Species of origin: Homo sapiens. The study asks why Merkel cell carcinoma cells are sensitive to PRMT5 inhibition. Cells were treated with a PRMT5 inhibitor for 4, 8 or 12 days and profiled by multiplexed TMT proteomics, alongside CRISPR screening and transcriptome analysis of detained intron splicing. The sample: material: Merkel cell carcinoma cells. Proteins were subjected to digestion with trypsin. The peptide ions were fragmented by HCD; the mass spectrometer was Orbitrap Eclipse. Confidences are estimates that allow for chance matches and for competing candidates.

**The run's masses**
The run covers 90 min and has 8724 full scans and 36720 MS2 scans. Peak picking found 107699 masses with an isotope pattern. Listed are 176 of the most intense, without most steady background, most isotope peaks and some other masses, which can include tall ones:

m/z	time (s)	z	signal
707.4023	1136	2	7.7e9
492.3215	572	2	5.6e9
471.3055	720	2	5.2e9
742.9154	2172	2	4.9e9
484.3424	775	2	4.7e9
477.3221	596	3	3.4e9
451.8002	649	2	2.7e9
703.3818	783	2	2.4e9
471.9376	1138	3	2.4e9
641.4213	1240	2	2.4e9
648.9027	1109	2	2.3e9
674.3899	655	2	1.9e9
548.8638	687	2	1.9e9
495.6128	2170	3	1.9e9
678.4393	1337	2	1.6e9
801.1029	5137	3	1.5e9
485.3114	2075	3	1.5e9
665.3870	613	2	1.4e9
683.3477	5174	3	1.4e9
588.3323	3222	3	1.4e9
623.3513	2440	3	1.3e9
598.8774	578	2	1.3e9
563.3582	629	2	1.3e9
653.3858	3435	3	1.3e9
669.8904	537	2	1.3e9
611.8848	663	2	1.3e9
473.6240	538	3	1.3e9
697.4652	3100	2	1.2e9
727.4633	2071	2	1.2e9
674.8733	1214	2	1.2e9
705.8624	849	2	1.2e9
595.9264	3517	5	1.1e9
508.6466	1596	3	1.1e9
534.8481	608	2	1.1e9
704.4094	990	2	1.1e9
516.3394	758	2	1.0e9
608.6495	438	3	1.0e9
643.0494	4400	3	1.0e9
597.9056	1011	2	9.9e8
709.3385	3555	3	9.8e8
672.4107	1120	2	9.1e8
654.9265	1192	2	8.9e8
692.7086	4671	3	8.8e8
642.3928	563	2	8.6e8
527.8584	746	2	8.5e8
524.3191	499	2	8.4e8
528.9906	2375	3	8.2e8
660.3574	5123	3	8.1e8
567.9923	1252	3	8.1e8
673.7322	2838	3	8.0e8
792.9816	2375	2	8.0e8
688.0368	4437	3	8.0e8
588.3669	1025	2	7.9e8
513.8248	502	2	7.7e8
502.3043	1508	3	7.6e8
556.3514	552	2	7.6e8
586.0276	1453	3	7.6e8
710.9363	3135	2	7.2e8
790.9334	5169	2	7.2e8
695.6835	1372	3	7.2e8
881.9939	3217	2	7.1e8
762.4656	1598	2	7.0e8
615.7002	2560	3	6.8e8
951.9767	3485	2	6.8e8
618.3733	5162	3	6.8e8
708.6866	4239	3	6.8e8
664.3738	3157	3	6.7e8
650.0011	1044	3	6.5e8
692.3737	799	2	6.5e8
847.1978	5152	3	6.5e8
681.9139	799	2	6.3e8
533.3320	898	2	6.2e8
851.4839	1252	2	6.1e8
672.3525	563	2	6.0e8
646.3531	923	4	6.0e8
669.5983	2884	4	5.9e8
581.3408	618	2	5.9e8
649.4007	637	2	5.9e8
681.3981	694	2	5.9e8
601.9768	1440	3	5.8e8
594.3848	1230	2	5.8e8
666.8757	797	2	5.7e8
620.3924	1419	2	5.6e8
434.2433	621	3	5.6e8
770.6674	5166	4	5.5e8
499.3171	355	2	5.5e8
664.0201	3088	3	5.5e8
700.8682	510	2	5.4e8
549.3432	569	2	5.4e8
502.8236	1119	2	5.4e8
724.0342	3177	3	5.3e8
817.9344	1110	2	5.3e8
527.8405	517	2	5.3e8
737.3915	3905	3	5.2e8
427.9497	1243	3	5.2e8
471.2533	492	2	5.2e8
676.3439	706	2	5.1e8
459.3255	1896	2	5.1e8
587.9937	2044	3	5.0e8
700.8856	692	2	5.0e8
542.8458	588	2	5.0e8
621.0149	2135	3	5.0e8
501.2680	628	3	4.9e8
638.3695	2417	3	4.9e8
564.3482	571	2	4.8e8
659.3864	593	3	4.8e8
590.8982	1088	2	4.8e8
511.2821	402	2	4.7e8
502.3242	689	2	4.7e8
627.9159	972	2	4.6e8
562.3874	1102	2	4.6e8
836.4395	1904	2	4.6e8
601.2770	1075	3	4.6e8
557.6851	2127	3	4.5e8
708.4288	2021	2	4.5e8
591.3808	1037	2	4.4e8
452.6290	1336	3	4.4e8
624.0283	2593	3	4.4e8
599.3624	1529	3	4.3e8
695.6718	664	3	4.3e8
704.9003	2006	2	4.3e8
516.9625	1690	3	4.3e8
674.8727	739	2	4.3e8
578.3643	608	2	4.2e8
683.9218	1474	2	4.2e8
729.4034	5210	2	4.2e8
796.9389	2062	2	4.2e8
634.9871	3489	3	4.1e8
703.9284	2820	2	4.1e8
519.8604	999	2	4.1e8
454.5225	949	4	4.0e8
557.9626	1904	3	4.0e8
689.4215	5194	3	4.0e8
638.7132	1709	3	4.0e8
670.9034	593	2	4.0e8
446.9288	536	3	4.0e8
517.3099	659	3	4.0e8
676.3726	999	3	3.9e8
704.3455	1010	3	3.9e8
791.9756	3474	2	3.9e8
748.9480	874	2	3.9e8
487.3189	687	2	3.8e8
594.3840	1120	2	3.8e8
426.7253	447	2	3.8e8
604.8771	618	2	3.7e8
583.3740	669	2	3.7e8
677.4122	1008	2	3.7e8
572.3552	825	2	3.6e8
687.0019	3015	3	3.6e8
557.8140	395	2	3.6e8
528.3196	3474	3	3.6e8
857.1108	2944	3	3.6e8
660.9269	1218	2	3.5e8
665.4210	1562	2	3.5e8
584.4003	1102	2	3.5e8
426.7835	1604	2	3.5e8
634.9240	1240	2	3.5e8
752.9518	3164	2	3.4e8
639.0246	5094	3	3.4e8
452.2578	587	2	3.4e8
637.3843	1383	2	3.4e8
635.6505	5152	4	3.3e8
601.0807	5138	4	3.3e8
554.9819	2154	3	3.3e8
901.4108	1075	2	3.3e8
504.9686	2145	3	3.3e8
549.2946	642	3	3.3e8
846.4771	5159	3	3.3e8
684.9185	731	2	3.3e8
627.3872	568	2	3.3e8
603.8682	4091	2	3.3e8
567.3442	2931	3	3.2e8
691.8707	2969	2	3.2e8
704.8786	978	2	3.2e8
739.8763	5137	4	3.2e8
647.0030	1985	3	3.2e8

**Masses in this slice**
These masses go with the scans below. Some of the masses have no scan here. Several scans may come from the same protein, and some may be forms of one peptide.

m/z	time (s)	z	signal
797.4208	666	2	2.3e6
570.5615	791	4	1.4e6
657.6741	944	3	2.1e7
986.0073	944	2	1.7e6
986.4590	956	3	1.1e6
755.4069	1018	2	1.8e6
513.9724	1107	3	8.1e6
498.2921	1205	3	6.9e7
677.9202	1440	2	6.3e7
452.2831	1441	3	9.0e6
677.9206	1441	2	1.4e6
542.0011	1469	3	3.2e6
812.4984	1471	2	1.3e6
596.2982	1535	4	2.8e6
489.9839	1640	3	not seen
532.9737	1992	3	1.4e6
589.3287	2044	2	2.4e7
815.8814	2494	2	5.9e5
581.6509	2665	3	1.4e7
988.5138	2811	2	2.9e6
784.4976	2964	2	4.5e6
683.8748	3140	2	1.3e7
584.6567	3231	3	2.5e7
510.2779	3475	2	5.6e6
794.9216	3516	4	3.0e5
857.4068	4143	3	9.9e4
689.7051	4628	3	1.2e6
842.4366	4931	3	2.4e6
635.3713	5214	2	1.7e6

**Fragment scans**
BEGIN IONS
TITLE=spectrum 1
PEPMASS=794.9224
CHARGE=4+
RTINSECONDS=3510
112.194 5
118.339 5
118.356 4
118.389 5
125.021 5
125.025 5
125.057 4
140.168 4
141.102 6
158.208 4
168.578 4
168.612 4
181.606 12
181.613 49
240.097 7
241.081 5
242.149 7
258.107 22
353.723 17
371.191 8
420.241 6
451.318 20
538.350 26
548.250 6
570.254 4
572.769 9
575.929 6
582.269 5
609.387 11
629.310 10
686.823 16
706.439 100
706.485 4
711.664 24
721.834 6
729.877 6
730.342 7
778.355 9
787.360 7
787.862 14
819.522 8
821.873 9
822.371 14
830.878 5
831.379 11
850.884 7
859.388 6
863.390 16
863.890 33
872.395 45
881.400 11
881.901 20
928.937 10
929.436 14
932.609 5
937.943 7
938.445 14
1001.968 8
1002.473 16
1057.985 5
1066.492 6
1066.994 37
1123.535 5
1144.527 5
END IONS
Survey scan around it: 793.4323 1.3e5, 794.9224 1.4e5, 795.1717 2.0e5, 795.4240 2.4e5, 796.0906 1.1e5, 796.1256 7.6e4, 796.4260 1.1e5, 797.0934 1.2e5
Peak labels: y1 (451.318); y2 (538.350); y3 (609.387); y4 (706.439); y4 2+ (353.723); y5 (819.522); y6 (932.609); b1 (420.241); b8 (1144.527); b8 2+ (572.769); b9 2+ (629.310); b10 2+ (686.823); b11 2+ (730.342); b12 2+ (787.360); b13 2+ (830.878); b14 2+ (881.400); b15 2+ (937.943); b16 2+ (1001.968); b17 2+ (1066.492); b12-H2O 2+ (778.355); b13-H2O 2+ (821.873); b13-NH3 2+ (822.371); b14-H2O 2+ (872.395); b15-H2O 2+ (928.937); b15-NH3 2+ (929.436); b17-NH3 2+ (1057.985); internal-QE-H2O (240.097); internal-IQ (242.149); internal-QE (258.107); internal-IQE (371.191); b14 2+ isotope (881.901); b15 2+ isotope (938.445); b16 2+ isotope (1002.473)
Top hit: (tmtpro)-N(deam)GPGFHNDIDSNSTIQEILIPASK(tmtpro) [0.98]

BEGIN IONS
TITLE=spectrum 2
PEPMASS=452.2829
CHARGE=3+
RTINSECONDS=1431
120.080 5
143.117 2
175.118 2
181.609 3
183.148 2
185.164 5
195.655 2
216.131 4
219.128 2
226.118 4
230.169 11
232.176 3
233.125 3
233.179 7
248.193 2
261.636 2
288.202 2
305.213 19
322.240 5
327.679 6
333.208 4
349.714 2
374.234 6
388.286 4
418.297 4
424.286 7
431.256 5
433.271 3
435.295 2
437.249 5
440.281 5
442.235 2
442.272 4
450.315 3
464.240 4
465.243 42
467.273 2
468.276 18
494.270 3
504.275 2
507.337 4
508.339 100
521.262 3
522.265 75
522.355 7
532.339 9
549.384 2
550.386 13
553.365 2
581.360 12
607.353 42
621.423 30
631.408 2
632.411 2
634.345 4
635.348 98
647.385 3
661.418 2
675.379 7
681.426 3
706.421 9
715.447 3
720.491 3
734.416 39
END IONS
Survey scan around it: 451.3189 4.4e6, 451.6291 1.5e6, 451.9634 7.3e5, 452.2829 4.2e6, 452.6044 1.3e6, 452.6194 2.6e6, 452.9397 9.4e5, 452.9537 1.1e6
Peak labels: y2 (508.339); y3 (621.423); y4 (720.491); b1 (465.243); b2 (522.265); b3 (635.348); b4 (734.416); a1 (437.249); a2 (494.270); a3 (607.353); a4 (706.421); intact tag (305.213)
Top hit: (tmtpro)-C(cam)GLVIGK(tmtpro) [0.95]

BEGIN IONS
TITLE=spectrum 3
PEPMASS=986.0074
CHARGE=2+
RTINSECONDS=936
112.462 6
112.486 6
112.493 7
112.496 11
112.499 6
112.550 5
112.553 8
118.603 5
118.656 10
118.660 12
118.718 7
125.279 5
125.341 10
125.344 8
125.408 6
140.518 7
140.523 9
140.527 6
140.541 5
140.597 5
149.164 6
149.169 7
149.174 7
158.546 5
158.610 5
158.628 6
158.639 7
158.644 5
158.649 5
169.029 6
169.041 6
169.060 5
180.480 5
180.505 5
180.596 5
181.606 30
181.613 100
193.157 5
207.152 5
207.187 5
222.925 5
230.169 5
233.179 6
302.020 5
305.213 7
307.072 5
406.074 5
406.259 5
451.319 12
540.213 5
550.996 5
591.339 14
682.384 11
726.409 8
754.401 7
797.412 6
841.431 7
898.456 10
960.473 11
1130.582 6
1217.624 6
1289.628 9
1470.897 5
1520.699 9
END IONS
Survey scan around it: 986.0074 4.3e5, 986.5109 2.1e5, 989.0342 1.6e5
Peak labels: y1 (451.319); y3 (682.384); y4 (797.412); y5 (960.473); y7 (1130.582); b1 (406.259); b3 (591.339); b4 (754.401); b5 (841.431); b6 (898.456); b9 (1289.628); b11 (1520.699); a4 (726.409); intact tag (305.213)
Top hit: (tmtpro)-TGQYSGIYDC(cam)AK(tmtpro) [0.99]

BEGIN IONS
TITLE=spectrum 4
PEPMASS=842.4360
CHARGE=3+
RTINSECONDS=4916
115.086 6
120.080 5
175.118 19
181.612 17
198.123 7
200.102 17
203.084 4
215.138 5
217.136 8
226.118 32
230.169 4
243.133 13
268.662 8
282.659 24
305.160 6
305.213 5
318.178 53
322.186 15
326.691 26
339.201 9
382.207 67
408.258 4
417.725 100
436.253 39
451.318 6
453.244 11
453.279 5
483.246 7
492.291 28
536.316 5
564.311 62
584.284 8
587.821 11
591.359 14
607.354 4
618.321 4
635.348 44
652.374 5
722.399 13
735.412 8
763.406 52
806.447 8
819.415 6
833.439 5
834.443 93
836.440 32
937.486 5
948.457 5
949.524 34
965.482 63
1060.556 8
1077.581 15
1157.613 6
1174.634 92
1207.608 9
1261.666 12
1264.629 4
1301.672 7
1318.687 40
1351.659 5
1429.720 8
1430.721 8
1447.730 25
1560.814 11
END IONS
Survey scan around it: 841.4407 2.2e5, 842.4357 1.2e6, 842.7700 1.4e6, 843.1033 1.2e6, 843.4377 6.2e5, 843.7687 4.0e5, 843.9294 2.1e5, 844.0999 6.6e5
Peak labels: y1 (175.118); y2 (322.186); y4 (492.291); y5 (591.359); y6 (722.399); y7 (836.440); y8 (949.524); y9 (1077.581); y10 (1174.634); y10 2+ (587.821); y11 (1261.666); y12 (1318.687); y13 (1447.730); y14 (1560.814); b1 (436.253); b2 (564.311); b3 (635.348); b4 (763.406); b5 (834.443); b6 (965.482); b8 (1207.608); b9 (1264.629); b10 (1351.659); y2-NH3 (305.160); y7-NH3 (819.415); y10-NH3 (1157.613); y12-NH3 (1301.672); y13-H2O (1429.720); b3-NH3 (618.321); b6-NH3 (948.457); b7-H2O (1060.556); a1 (408.258); a2 (536.316); a3 (607.354); a4 (735.412); a5 (806.447); a6 (937.486); internal-PQ-CO (198.123); internal-QA (200.102); internal-AM (203.084); internal-LE-CO (215.138); internal-PQ (226.118); internal-LE (243.133); internal-GLF (318.178); internal-PQL (339.201); internal-PQLN (453.244); internal-PQLNM (584.284); immonium F (120.080); intact tag (305.213); y13-H2O isotope (1430.721)
Top hit: (tmtpro)-MQAQAMLEGSPQLNMVGLFR [0.99]

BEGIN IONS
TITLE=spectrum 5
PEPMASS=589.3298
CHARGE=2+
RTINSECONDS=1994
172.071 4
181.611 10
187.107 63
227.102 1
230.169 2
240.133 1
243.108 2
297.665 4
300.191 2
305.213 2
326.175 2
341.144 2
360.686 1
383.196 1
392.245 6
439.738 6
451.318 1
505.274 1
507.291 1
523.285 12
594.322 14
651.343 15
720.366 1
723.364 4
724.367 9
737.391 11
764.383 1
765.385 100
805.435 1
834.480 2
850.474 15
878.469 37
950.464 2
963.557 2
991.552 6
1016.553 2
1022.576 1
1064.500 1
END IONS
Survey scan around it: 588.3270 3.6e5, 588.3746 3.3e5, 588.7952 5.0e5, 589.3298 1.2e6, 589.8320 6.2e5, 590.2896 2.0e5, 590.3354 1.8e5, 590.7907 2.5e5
Peak labels: y2 (187.107); y3 (300.191); b1 (392.245); b2 (523.285); b3 (594.322); b4 (651.343); b5 (765.385); b6 (878.469); b7 (991.552); b2-H2O (505.274); a5 (737.391); a6 (850.474); a7 (963.557); internal-GN (172.071); internal-AGN (243.108); intact tag (305.213)
Top hit: (tmtpro)-SMAGNIIPA [0.99]

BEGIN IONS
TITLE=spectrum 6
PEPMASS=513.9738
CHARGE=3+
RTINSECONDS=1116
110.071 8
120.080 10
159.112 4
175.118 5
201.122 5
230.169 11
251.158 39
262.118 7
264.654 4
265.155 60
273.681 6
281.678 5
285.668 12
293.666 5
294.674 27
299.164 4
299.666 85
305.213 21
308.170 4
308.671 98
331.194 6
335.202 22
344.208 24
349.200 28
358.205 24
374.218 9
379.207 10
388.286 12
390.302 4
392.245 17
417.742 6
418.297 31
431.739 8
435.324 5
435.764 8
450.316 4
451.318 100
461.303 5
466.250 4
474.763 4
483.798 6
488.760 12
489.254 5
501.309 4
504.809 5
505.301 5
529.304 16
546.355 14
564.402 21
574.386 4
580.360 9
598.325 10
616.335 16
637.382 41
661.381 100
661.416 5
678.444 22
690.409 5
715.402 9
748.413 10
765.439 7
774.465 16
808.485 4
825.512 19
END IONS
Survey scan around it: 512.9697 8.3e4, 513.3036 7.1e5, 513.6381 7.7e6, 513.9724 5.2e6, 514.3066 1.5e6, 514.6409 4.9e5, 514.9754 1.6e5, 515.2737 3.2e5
Peak labels: y1 (451.318); y2 (564.402); y3 (678.444); y4 (825.512); b1 (392.245); b2 (529.304); b2 2+ (265.155); b3 (616.335); b3 2+ (308.671); b4 (715.402); b4 2+ (358.205); b5 2+ (431.739); b6 2+ (488.760); y3-NH3 (661.416); y4-NH3 (808.485); b3-H2O (598.325); b3-H2O 2+ (299.666); b4-H2O 2+ (349.200); a2 (501.309); internal-FN (262.118); immonium H (110.071); immonium F (120.080); intact tag (305.213)
Top hit: (tmtpro)-SHSVFNIK(tmtpro) [0.99]

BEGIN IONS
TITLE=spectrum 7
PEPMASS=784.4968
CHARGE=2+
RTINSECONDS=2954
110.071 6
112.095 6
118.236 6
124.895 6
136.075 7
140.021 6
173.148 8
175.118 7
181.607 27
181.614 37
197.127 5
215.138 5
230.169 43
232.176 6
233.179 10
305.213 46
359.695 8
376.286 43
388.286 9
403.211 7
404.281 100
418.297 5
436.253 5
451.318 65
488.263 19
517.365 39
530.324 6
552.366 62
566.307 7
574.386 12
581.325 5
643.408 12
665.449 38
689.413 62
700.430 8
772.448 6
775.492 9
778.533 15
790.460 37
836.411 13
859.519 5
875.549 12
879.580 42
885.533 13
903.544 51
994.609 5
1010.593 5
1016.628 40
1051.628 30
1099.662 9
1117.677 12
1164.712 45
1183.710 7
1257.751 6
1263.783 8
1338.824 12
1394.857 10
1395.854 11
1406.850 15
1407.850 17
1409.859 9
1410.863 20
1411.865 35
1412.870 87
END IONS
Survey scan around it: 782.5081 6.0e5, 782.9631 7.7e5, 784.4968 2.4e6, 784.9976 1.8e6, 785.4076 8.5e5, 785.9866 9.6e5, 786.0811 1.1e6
Peak labels: y1 (451.318); y2 (552.366); y3 (665.449); y4 (778.533); y5 (879.580); y6 (994.609); y7 (1051.628); y8 (1164.712); b1 (404.281); b2 (517.365); b3 (574.386); b4 (689.413); b5 (790.460); b6 (903.544); b7 (1016.628); b8 (1117.677); b5-H2O (772.448); b6-H2O (885.533); b8-H2O (1099.662); a1 (376.286); a6 (875.549); prec-H2O 2+ (775.492); internal-TL-H2O (197.127); internal-TL (215.138); intact tag (305.213)
Top hit: (tmtpro)-VLGDTLLTK(tmtpro) [0.99]

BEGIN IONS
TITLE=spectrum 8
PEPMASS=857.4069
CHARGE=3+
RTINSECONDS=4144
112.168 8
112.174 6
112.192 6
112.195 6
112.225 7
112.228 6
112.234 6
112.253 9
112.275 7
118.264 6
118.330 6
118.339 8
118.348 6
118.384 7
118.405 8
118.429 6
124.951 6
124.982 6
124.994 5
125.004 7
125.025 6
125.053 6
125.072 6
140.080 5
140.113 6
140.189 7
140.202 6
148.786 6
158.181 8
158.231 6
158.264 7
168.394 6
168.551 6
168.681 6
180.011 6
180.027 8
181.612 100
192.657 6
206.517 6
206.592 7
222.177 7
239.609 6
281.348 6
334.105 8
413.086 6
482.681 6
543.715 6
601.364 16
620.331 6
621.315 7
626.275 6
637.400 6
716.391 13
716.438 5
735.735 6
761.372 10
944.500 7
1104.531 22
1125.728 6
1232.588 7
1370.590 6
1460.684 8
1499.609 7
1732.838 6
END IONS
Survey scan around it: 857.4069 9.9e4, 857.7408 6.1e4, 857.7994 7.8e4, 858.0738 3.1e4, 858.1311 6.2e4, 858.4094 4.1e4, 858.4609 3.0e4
Peak labels: y5 (601.364); y6 (716.391); y8 (944.500); y9 (1104.531); y10 (1232.588); y12 (1460.684); b3 (621.315)
Top hit: (tmtpro)-SNDRN(deam)SMDIQC(cam)EVDALLER [0.75]; or (tmtpro)-SN(deam)DRNSMDIQC(cam)EVDALLER [0.10]

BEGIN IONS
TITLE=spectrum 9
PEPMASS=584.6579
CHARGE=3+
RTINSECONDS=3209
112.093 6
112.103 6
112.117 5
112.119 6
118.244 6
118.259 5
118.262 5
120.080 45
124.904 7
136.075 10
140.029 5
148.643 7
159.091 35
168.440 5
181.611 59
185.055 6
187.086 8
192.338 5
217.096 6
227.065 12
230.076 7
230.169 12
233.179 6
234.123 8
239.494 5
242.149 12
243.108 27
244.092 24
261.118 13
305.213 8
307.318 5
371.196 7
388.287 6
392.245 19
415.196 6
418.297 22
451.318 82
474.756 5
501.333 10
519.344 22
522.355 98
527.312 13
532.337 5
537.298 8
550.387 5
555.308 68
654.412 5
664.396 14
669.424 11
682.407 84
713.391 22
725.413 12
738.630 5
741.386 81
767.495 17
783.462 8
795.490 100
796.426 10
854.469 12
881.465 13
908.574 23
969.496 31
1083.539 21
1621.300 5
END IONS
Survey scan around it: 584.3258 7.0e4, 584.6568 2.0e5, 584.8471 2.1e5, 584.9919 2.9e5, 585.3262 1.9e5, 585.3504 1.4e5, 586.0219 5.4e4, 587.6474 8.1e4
Peak labels: y1 (451.318); y2 (522.355); y3 (669.424); y4 (783.462); b1 (392.245); b2 (555.308); b3 (741.386); b4 (854.469); b5 (969.496); b6 (1083.539); y5-NH3 (881.465); b2-H2O (537.298); a2 (527.312); a3 (713.391); internal-DN (230.076); internal-WLD (415.196); immonium F (120.080); immonium Y (136.075); immonium W (159.091); intact tag (305.213)
Top hit: (tmtpro)-SYWLDNFAK(tmtpro) [0.99]

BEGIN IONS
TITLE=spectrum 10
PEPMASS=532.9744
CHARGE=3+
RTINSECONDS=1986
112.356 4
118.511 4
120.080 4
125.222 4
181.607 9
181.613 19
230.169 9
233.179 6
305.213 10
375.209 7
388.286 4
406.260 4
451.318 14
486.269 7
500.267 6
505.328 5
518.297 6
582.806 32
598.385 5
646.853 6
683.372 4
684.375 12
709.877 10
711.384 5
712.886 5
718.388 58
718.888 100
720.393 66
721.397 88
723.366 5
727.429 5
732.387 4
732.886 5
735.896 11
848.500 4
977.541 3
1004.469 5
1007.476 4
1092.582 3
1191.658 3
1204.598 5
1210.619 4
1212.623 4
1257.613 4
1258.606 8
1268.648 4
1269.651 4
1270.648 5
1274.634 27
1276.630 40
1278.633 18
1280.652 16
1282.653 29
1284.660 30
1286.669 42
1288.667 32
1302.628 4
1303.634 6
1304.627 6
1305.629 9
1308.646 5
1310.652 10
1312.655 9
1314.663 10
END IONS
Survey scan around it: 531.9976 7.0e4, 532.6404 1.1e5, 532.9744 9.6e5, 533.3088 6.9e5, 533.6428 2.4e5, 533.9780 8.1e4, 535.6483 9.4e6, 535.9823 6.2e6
Peak labels: y1 (451.318); y2 (598.385); y3 2+ (375.209); y6 (1092.582); y7 (1191.658); b1 (406.260); b2 (505.328); b5 (848.500); y3-NH3 (732.387); immonium F (120.080); intact tag (305.213)
Top hit: (tmtpro)-TVITEEFK(tmtpro) and a sodium ion in place of a proton (+21.982 Da), position not fixed by the fragments [0.40]

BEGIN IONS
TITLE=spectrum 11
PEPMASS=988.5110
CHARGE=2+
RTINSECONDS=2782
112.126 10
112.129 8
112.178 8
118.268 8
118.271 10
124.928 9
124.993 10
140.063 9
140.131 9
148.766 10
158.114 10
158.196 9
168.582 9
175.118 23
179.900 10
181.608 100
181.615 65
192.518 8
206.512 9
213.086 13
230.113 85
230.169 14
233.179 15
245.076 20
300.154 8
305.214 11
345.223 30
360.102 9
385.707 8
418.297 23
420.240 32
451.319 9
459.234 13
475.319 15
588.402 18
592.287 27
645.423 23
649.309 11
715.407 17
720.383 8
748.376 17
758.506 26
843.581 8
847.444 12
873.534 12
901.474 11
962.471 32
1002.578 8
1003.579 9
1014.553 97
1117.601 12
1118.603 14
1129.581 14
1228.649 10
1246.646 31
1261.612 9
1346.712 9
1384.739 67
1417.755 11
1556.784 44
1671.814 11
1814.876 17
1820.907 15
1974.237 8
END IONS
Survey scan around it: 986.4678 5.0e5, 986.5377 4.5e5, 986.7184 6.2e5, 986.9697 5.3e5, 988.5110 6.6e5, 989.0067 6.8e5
Peak labels: y1 (175.118); y3 (345.223); y6 (715.407); y8 (901.474); y9 (1014.553); y10 (1129.581); y11 (1228.649); y13 (1384.739); y15 (1556.784); b1 (420.240); b3 (592.287); b4 (649.309); b5 (748.376); b6 (847.444); b7 (962.471); b10 (1261.612); a5 (720.383); internal-IGE (300.154); intact tag (305.214)
Top hit: (tmtpro)-N(deam)GDGVVDIGELQEGLR [0.99]

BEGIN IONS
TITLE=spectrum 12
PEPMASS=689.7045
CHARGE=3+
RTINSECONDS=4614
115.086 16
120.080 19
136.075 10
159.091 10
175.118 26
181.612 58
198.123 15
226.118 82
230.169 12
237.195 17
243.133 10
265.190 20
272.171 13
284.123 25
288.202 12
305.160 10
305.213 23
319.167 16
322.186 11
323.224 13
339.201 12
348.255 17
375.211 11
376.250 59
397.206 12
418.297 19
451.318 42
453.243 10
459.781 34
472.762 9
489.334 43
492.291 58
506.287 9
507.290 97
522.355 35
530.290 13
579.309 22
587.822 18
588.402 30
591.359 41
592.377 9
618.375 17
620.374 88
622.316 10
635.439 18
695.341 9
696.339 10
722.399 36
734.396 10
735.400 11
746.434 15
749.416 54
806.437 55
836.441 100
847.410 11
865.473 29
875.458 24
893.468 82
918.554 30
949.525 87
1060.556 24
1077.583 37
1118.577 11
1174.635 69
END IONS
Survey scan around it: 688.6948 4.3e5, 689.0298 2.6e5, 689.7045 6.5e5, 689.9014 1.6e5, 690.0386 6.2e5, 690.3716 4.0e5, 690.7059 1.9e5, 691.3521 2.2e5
Relative to scan 4, this peptide measures about 458.19 Da lighter. Recurring here: scan 4's y4, y5, y6, y7, y8, y9, y10 and y10 2+. Shifted by that mass: that scan's b5 to 376.250 (b1 here), b6 to 507.290 (b2 here), b8 to 749.416 (b4 here), b9 to 806.437 (b5 here), b10 to 893.468 (b6 here).
Peak labels: y1 (175.118); y2 (322.186); y4 (492.291); y5 (591.359); y6 (722.399); y7 (836.441); y8 (949.525); y9 (1077.583); y10 (1174.635); y10 2+ (587.822); b1 (376.250); b2 (507.290); b3 (620.374); b4 (749.416); b5 (806.437); b6 (893.468); b8 (1118.577); y2-NH3 (305.160); y9-NH3 (1060.556); y10-NH3 2+ (579.309); b6-H2O (875.458); a1 (348.255); a3 (592.377); a6 (865.473); internal-PQ-CO (198.123); internal-PQ (226.118); internal-LE (243.133); internal-PQL (339.201); internal-PQLN (453.243); immonium F (120.080); intact tag (305.213)
Top hit: (tmtpro)-AMLEGSPQLNMVGLFR [0.99]

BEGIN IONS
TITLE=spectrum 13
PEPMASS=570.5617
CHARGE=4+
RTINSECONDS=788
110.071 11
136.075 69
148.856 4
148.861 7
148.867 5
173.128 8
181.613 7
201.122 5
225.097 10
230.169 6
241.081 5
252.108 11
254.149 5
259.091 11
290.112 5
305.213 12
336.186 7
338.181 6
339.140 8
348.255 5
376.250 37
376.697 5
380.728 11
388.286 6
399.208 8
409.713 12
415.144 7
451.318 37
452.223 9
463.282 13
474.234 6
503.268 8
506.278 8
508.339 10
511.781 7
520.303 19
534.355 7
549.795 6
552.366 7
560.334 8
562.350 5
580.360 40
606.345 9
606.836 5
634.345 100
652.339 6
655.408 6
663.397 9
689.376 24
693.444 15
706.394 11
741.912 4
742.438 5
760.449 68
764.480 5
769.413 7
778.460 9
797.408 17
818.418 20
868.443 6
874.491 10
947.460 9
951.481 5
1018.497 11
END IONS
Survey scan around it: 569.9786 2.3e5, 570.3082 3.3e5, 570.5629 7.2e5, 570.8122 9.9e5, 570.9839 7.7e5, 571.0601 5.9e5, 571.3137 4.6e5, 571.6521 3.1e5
Peak labels: y1 (451.318); y2 (534.355); y3 (663.397); y4 (760.449); y4 2+ (380.728); y5 (874.491); y6 2+ (506.278); y7 2+ (549.795); y10 2+ (706.394); y11 2+ (741.912); b1 (376.250); b2 (463.282); b3 (520.303); b4 (634.345); b5 (797.408); b6 (868.443); y4-H2O (742.438); b7-H2O (951.481); a1 (348.255); a5 (769.413); internal-TV-CO (173.128); internal-TV (201.122); internal-SH (225.097); internal-HN (252.108); internal-ISH (338.181); internal-SHN (339.140); internal-ISHN (452.223); immonium H (110.071); immonium Y (136.075); intact tag (305.213)
Top hit: (tmtpro)-ASGNYATVISHNPET(-h2o)K(tmtpro) [0.55]; or (tmtpro)-ASGNYATVISHNPE(-h2o)TK(tmtpro) [0.35]
Positional isomers that this scan does not fully resolve.

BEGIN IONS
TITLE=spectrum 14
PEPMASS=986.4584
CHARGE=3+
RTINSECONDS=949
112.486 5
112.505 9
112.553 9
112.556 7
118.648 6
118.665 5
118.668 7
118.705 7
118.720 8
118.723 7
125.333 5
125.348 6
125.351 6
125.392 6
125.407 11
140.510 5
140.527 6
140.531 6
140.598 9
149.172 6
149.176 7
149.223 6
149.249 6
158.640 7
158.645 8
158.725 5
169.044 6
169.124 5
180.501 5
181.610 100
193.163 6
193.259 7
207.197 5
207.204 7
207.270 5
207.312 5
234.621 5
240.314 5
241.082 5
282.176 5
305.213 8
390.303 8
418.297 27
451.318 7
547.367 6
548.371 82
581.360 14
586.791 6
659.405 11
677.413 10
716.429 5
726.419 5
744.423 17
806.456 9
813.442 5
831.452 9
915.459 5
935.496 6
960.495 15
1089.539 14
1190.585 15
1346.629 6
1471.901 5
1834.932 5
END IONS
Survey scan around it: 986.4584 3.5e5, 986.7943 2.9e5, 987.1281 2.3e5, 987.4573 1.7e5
Peak labels: y1 (451.318); y2 (548.371); y3 (677.413); y4 (806.456); y5 (935.496); b1 (418.297); b2 (581.360); b3 (744.423); b4 (831.452); b5 (960.495); b6 (1089.539); b7 (1190.585); y3-H2O (659.405); b4-H2O (813.442); b9-H2O (1346.629); a1 (390.303); a3 (716.429); intact tag (305.213)
Top hit: (tmtpro)-IYYSEETSSDQGNEDEEEPK(tmtpro) [0.99]

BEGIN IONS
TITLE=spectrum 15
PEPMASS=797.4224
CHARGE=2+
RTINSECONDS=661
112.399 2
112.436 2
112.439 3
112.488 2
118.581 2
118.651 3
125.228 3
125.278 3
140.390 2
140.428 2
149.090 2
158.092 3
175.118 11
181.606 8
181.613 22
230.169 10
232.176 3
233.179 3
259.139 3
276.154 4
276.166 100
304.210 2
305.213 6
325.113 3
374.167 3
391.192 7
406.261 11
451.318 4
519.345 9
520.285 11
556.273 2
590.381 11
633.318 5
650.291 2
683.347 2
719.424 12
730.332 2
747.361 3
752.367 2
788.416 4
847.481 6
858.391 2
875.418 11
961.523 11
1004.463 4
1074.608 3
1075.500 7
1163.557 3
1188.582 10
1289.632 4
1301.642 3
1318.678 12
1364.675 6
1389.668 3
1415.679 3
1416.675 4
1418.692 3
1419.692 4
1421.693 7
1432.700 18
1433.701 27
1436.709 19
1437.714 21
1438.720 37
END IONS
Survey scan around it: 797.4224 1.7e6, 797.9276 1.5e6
Peak labels: y1 (175.118); y2 (276.166); y3 (391.192); y5 (633.318); y6 (747.361); y7 (875.418); y8 (1004.463); y9 (1075.500); y10 (1188.582); b1 (406.261); b2 (519.345); b3 (590.381); b4 (719.424); b5 (847.481); b6 (961.523); b7 (1074.608); b9 (1318.678); y1-NH3 (158.092); y2-NH3 (259.139); y3-NH3 (374.167); y6-NH3 (730.332); y7-NH3 (858.391); b9-NH3 (1301.642); prec-H2O 2+ (788.416); intact tag (305.213)
Top hit: (tmtpro)-TLAEQNLEDTR [0.99]

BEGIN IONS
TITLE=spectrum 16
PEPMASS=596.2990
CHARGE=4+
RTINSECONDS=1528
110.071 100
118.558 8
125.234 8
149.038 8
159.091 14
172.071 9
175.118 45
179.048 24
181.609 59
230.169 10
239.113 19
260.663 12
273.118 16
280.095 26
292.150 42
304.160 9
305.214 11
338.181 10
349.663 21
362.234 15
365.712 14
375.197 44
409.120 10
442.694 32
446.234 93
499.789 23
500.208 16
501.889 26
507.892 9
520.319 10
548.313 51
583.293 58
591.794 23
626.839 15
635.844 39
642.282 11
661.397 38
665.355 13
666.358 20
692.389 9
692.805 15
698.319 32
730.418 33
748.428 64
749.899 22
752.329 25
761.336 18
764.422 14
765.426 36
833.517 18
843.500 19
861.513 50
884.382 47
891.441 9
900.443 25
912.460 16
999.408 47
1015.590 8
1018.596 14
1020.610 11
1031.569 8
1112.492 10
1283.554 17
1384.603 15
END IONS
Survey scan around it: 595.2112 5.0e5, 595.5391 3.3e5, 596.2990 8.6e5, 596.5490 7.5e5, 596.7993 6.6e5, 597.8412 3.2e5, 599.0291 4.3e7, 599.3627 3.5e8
Peak labels: y1 (175.118); y2 (304.160); y3 (375.197); y4 (446.234); y5 (583.293); y5 2+ (292.150); y6 (698.319); y6 2+ (349.663); y8 (884.382); y8 2+ (442.694); y9 (999.408); y9 2+ (500.208); y10 (1112.492); y12 (1283.554); y12 2+ (642.282); y13 (1384.603); y13 2+ (692.805); y14 2+ (761.336); y14 3+ (507.892); b1 (362.234); b2 (548.313); b3 (661.397); b4 (748.428); b5 (861.513); b6 2+ (499.789); b9 2+ (635.844); b10 2+ (692.389); b11 2+ (749.899); b14 2+ (900.443); y14-H2O 2+ (752.329); b4-H2O (730.418); b5-H2O (843.500); b9-H2O 2+ (626.839); b14-H2O 2+ (891.441); a2 (520.319); a5 (833.517); prec-H2O 4+ (591.794); internal-GN (172.071); internal-HT (239.113); internal-TGN (273.118); internal-SLH (338.181); immonium H (110.071); immonium W (159.091); intact tag (305.214)
Top hit: (tmtpro)-GWLSLHTGNLDGEDHAAER [0.99]

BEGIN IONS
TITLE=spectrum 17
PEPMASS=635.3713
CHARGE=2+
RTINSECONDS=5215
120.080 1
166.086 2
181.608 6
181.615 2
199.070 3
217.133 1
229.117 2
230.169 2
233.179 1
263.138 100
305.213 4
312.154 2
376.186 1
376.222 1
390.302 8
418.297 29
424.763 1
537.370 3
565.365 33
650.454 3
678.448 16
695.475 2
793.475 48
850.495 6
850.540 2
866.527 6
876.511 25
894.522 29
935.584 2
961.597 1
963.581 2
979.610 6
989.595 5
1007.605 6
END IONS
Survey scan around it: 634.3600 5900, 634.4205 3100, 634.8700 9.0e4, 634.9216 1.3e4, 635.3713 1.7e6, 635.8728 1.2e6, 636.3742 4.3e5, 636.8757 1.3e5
Peak labels: y1 (166.086); y2 (263.138); y3 (376.222); b1 (418.297); b2 (565.365); b3 (678.448); b4 (793.475); b5 (894.522); b6 (1007.605); b5-H2O (876.511); b6-H2O (989.595); a1 (390.302); a2 (537.370); a3 (650.454); a5 (866.527); a6 (979.610); internal-LD (229.117); internal-FLD (376.186); immonium F (120.080); intact tag (305.213)
Top hit: (tmtpro)-LFLDTLPF [0.99]

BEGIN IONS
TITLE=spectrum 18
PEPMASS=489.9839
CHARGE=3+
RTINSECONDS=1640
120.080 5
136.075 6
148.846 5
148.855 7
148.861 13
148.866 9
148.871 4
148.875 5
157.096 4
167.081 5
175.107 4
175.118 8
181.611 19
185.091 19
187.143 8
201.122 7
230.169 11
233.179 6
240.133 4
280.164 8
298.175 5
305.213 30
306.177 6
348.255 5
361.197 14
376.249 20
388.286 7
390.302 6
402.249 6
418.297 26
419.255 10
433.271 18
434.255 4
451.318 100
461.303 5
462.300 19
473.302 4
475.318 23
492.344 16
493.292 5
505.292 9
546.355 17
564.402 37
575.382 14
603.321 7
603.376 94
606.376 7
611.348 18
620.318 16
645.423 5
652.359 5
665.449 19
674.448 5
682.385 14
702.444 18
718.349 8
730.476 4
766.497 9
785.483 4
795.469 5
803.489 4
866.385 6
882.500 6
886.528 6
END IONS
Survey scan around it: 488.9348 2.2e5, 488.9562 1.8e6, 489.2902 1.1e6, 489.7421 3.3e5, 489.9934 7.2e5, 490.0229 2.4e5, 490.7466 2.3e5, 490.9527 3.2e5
Peak labels: y1 (451.318); y2 (564.402); y3 (665.449); y4 (766.497); b1 (418.297); b2 (475.318); b3 (603.376); b4 (702.444); b5 (803.489); b5-H2O (785.483); b6-H2O (886.528); a1 (390.302); a3 (575.382); a4 (674.448); internal-VT (201.122); intact tag (305.213)
Top hit: (tmtpro)-LGQVTTIK(tmtpro) [0.99]

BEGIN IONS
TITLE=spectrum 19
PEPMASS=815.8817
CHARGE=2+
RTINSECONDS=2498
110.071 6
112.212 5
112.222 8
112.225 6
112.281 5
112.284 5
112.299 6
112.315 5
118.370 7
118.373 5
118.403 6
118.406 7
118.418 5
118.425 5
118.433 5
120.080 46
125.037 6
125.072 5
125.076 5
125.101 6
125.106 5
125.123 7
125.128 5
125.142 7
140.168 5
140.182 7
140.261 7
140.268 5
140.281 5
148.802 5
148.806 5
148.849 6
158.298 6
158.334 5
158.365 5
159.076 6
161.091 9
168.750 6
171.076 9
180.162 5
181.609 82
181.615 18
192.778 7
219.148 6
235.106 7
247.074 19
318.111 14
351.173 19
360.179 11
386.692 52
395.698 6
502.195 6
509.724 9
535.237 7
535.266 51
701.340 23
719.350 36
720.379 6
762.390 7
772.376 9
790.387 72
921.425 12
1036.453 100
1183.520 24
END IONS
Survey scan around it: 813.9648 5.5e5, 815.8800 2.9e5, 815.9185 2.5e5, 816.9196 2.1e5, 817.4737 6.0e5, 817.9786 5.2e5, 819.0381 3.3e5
Peak labels: y2 (161.091); b2 (535.266); b4 (719.350); b5 (790.387); b6 (921.425); b7 (1036.453); b8 (1183.520); b4-H2O (701.340); b5-H2O (772.376); a5 (762.390); internal-SA (159.076); internal-MD (247.074); internal-AMD (318.111); internal-PSAMD (502.195); immonium F (120.080)
Top hit: (tmtpro)-DDPSAMDFVTSAA [0.99]

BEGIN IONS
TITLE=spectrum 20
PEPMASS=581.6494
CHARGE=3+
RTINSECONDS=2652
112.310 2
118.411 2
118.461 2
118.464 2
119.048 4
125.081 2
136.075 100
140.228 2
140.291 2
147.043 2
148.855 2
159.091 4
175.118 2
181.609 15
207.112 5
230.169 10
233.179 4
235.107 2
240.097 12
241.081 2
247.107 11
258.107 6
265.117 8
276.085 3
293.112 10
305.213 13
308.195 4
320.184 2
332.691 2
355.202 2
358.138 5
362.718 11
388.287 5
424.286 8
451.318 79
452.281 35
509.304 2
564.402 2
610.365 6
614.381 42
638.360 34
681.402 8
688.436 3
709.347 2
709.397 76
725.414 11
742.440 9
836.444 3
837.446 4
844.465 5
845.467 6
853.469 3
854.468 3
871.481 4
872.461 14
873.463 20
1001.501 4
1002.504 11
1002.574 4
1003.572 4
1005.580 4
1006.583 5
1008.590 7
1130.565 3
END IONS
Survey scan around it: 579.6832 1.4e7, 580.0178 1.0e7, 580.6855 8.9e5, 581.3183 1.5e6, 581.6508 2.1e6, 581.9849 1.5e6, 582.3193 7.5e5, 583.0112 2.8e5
Peak labels: y1 (451.318); y2 (614.381); y3 (742.440); y4 (871.481); b1 (452.281); b2 (638.360); b3 (709.397); b4 (872.461); b5 (1001.501); y3-NH3 (725.414); y4-H2O (853.469); a1 (424.286); a2 (610.365); a3 (681.402); a4 (844.465); internal-AY-CO (207.112); internal-AY (235.107); internal-EQ-H2O (240.097); internal-EQ (258.107); internal-YE-CO (265.117); internal-YE (293.112); immonium Y (136.075); immonium W (159.091); intact tag (305.213)
Top hit: (tmtpro)-FWAYEQYK(tmtpro) [0.99]

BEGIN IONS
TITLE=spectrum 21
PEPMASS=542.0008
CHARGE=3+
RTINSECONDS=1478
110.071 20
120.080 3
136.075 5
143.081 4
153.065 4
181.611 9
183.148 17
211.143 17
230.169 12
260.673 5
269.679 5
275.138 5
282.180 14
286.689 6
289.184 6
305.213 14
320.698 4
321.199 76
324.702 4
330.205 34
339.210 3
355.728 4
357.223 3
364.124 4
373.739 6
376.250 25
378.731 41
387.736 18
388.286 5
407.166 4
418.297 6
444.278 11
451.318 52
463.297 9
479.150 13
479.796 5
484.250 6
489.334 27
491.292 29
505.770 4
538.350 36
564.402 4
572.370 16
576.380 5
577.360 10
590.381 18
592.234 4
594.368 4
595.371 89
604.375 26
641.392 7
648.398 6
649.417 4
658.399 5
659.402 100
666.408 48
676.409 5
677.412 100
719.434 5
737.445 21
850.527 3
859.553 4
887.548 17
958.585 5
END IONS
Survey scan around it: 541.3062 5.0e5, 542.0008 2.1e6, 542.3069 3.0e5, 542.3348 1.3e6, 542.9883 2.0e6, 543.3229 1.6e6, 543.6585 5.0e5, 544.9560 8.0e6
Peak labels: y1 (451.318); y2 (538.350); y2 2+ (269.679); y3 (595.371); y4 (666.408); y5 (737.445); y6 (850.527); b1 (376.250); b2 (489.334); b3 (590.381); b4 (677.412); b6 (887.548); b7 (958.585); y2-H2O 2+ (260.673); y3-H2O (577.360); y3-H2O 2+ (289.184); y4-H2O (648.398); y4-H2O 2+ (324.702); y5-H2O (719.434); b3-H2O (572.370); b4-H2O (659.402); a4 (649.417); a6 (859.553); internal-AA (143.081); internal-PL-CO (183.148); internal-PL (211.143); internal-PLA (282.180); intact tag (305.213)
Top hit: (tmtpro)-AITSPLAAGSK(tmtpro) [0.90]

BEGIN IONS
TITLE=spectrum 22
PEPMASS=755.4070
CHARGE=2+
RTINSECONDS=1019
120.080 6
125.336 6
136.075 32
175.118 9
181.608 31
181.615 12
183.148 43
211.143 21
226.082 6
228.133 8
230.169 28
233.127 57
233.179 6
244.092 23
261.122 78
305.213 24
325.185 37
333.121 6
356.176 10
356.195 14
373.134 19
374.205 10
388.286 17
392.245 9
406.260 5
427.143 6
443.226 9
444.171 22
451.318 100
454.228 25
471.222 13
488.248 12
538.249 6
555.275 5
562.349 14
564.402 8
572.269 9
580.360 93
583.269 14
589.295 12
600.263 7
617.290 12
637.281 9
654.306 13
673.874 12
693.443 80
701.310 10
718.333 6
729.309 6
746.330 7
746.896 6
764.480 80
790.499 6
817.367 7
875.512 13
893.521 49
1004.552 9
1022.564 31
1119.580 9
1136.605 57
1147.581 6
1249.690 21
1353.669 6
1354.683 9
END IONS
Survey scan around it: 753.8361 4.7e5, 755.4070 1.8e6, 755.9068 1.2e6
Peak labels: y1 (451.318); y2 (580.360); y3 (693.443); y4 (764.480); y5 (893.521); y6 (1022.564); y7 (1136.605); y8 (1249.690); y9 2+ (673.874); b2 (261.122); b3 (374.205); b4 (488.248); b5 (617.290); b6 (746.330); b7 (817.367); y2-H2O (562.349); y5-H2O (875.512); y6-H2O (1004.552); y7-NH3 (1119.580); b3-H2O (356.195); b4-NH3 (471.222); b5-NH3 (600.263); b6-NH3 (729.309); a2 (233.127); a5 (589.295); a6 (718.333); prec-NH3 2+ (746.896); internal-PI-CO (183.148); internal-PI (211.143); internal-NE-H2O (226.082); internal-IN (228.133); internal-NE (244.092); internal-PIN (325.185); internal-NEE (373.134); internal-NEEA (444.171); internal-PINE (454.228); internal-PINEE (583.269); internal-PINEEA (654.306); immonium Y (136.075); intact tag (305.213)
Top hit: YPINEEALEK(tmtpro) [0.99]

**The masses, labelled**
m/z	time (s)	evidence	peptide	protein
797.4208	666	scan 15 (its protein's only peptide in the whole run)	(tmtpro)-TLAEQNLEDTR	GOLGA1 (rests on one peptide)
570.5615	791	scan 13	(tmtpro)-ASGNYATVISHNPET(-h2o)K(tmtpro) (site uncertain)	RPL8
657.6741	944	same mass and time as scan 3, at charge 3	(tmtpro)-TGQYSGIYDC(cam)AK(tmtpro)	SLC25A24
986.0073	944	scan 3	(tmtpro)-TGQYSGIYDC(cam)AK(tmtpro)	SLC25A24
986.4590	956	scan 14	(tmtpro)-IYYSEETSSDQGNEDEEEPK(tmtpro)	PLCG1
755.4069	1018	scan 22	YPINEEALEK(tmtpro)	PLCG1
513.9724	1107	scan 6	(tmtpro)-SHSVFNIK(tmtpro)	KIF23
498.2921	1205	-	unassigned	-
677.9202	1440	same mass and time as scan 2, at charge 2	(tmtpro)-C(cam)GLVIGK(tmtpro)	FUBP3
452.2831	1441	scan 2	(tmtpro)-C(cam)GLVIGK(tmtpro)	FUBP3
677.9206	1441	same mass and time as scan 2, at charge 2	(tmtpro)-C(cam)GLVIGK(tmtpro)	FUBP3
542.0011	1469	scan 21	(tmtpro)-AITSPLAAGSK(tmtpro)	-
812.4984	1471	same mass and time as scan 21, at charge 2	(tmtpro)-AITSPLAAGSK(tmtpro)	-
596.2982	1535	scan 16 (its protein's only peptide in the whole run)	(tmtpro)-GWLSLHTGNLDGEDHAAER	MRPS24 (rests on one peptide)
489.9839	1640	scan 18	(tmtpro)-LGQVTTIK(tmtpro)	UBA2
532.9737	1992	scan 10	(tmtpro)-TVITEEFK(tmtpro) + a sodium ion in place of a proton (+21.982 Da) (site open) (only a guess)	FUBP3, if the peptide is right
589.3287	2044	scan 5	(tmtpro)-SMAGNIIPA	UBA2
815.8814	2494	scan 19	(tmtpro)-DDPSAMDFVTSAA	UBA2
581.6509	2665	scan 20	(tmtpro)-FWAYEQYK(tmtpro)	SLC25A24
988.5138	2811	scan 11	(tmtpro)-N(deam)GDGVVDIGELQEGLR	SLC25A24
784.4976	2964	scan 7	(tmtpro)-VLGDTLLTK(tmtpro)	PLCG1
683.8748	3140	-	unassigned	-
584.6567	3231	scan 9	(tmtpro)-SYWLDNFAK(tmtpro)	SLC25A24
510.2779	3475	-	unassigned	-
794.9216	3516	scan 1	(tmtpro)-N(deam)GPGFHNDIDSNSTIQEILIPASK(tmtpro)	FUBP3
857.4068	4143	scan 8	(tmtpro)-SNDRN(deam)SMDIQC(cam)EVDALLER (uncertain)	KIF23
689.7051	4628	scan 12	(tmtpro)-AMLEGSPQLNMVGLFR	SLC25A24
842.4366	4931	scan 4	(tmtpro)-MQAQAMLEGSPQLNMVGLFR	SLC25A24
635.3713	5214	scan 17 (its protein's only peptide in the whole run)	(tmtpro)-LFLDTLPF	NR4A2 (or a close relative) (rests on one peptide)

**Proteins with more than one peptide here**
- Scans 1 and 2: 2 peptides of Far upstream element-binding protein 3 (FUBP3, Q96I24). These scans cover residues 150-173 and 366-372 of its 572 residues. Scan 10 may belong here too.
- Scans 3, 4, 9, 11, 12 and 20: 6 peptides of Mitochondrial adenyl nucleotide antiporter SLC25A24 (SLC25A24, Q6NUK1). These scans cover residues 34-49, 269-276, 321-332, 370-378 and 413-432 of its 477 residues.
- Scans 5, 18 and 19: 3 peptides of SUMO-activating enzyme subunit 2 (UBA2, Q9UBT2). These scans cover residues 145-152, 347-359 and 378-386 of its 640 residues.
- Scans 6 and 8: 2 peptides of Kinesin-like protein KIF23 (KIF23, Q02241). These scans cover residues 155-173 and 301-308 of its 960 residues.
- Scans 7, 14 and 22: 3 peptides of 1-phosphatidylinositol 4,5-bisphosphate phosphodiesterase gamma-1 (PLCG1, P19174). These scans cover residues 432-440, 517-536 and 754-763 of its 1290 residues.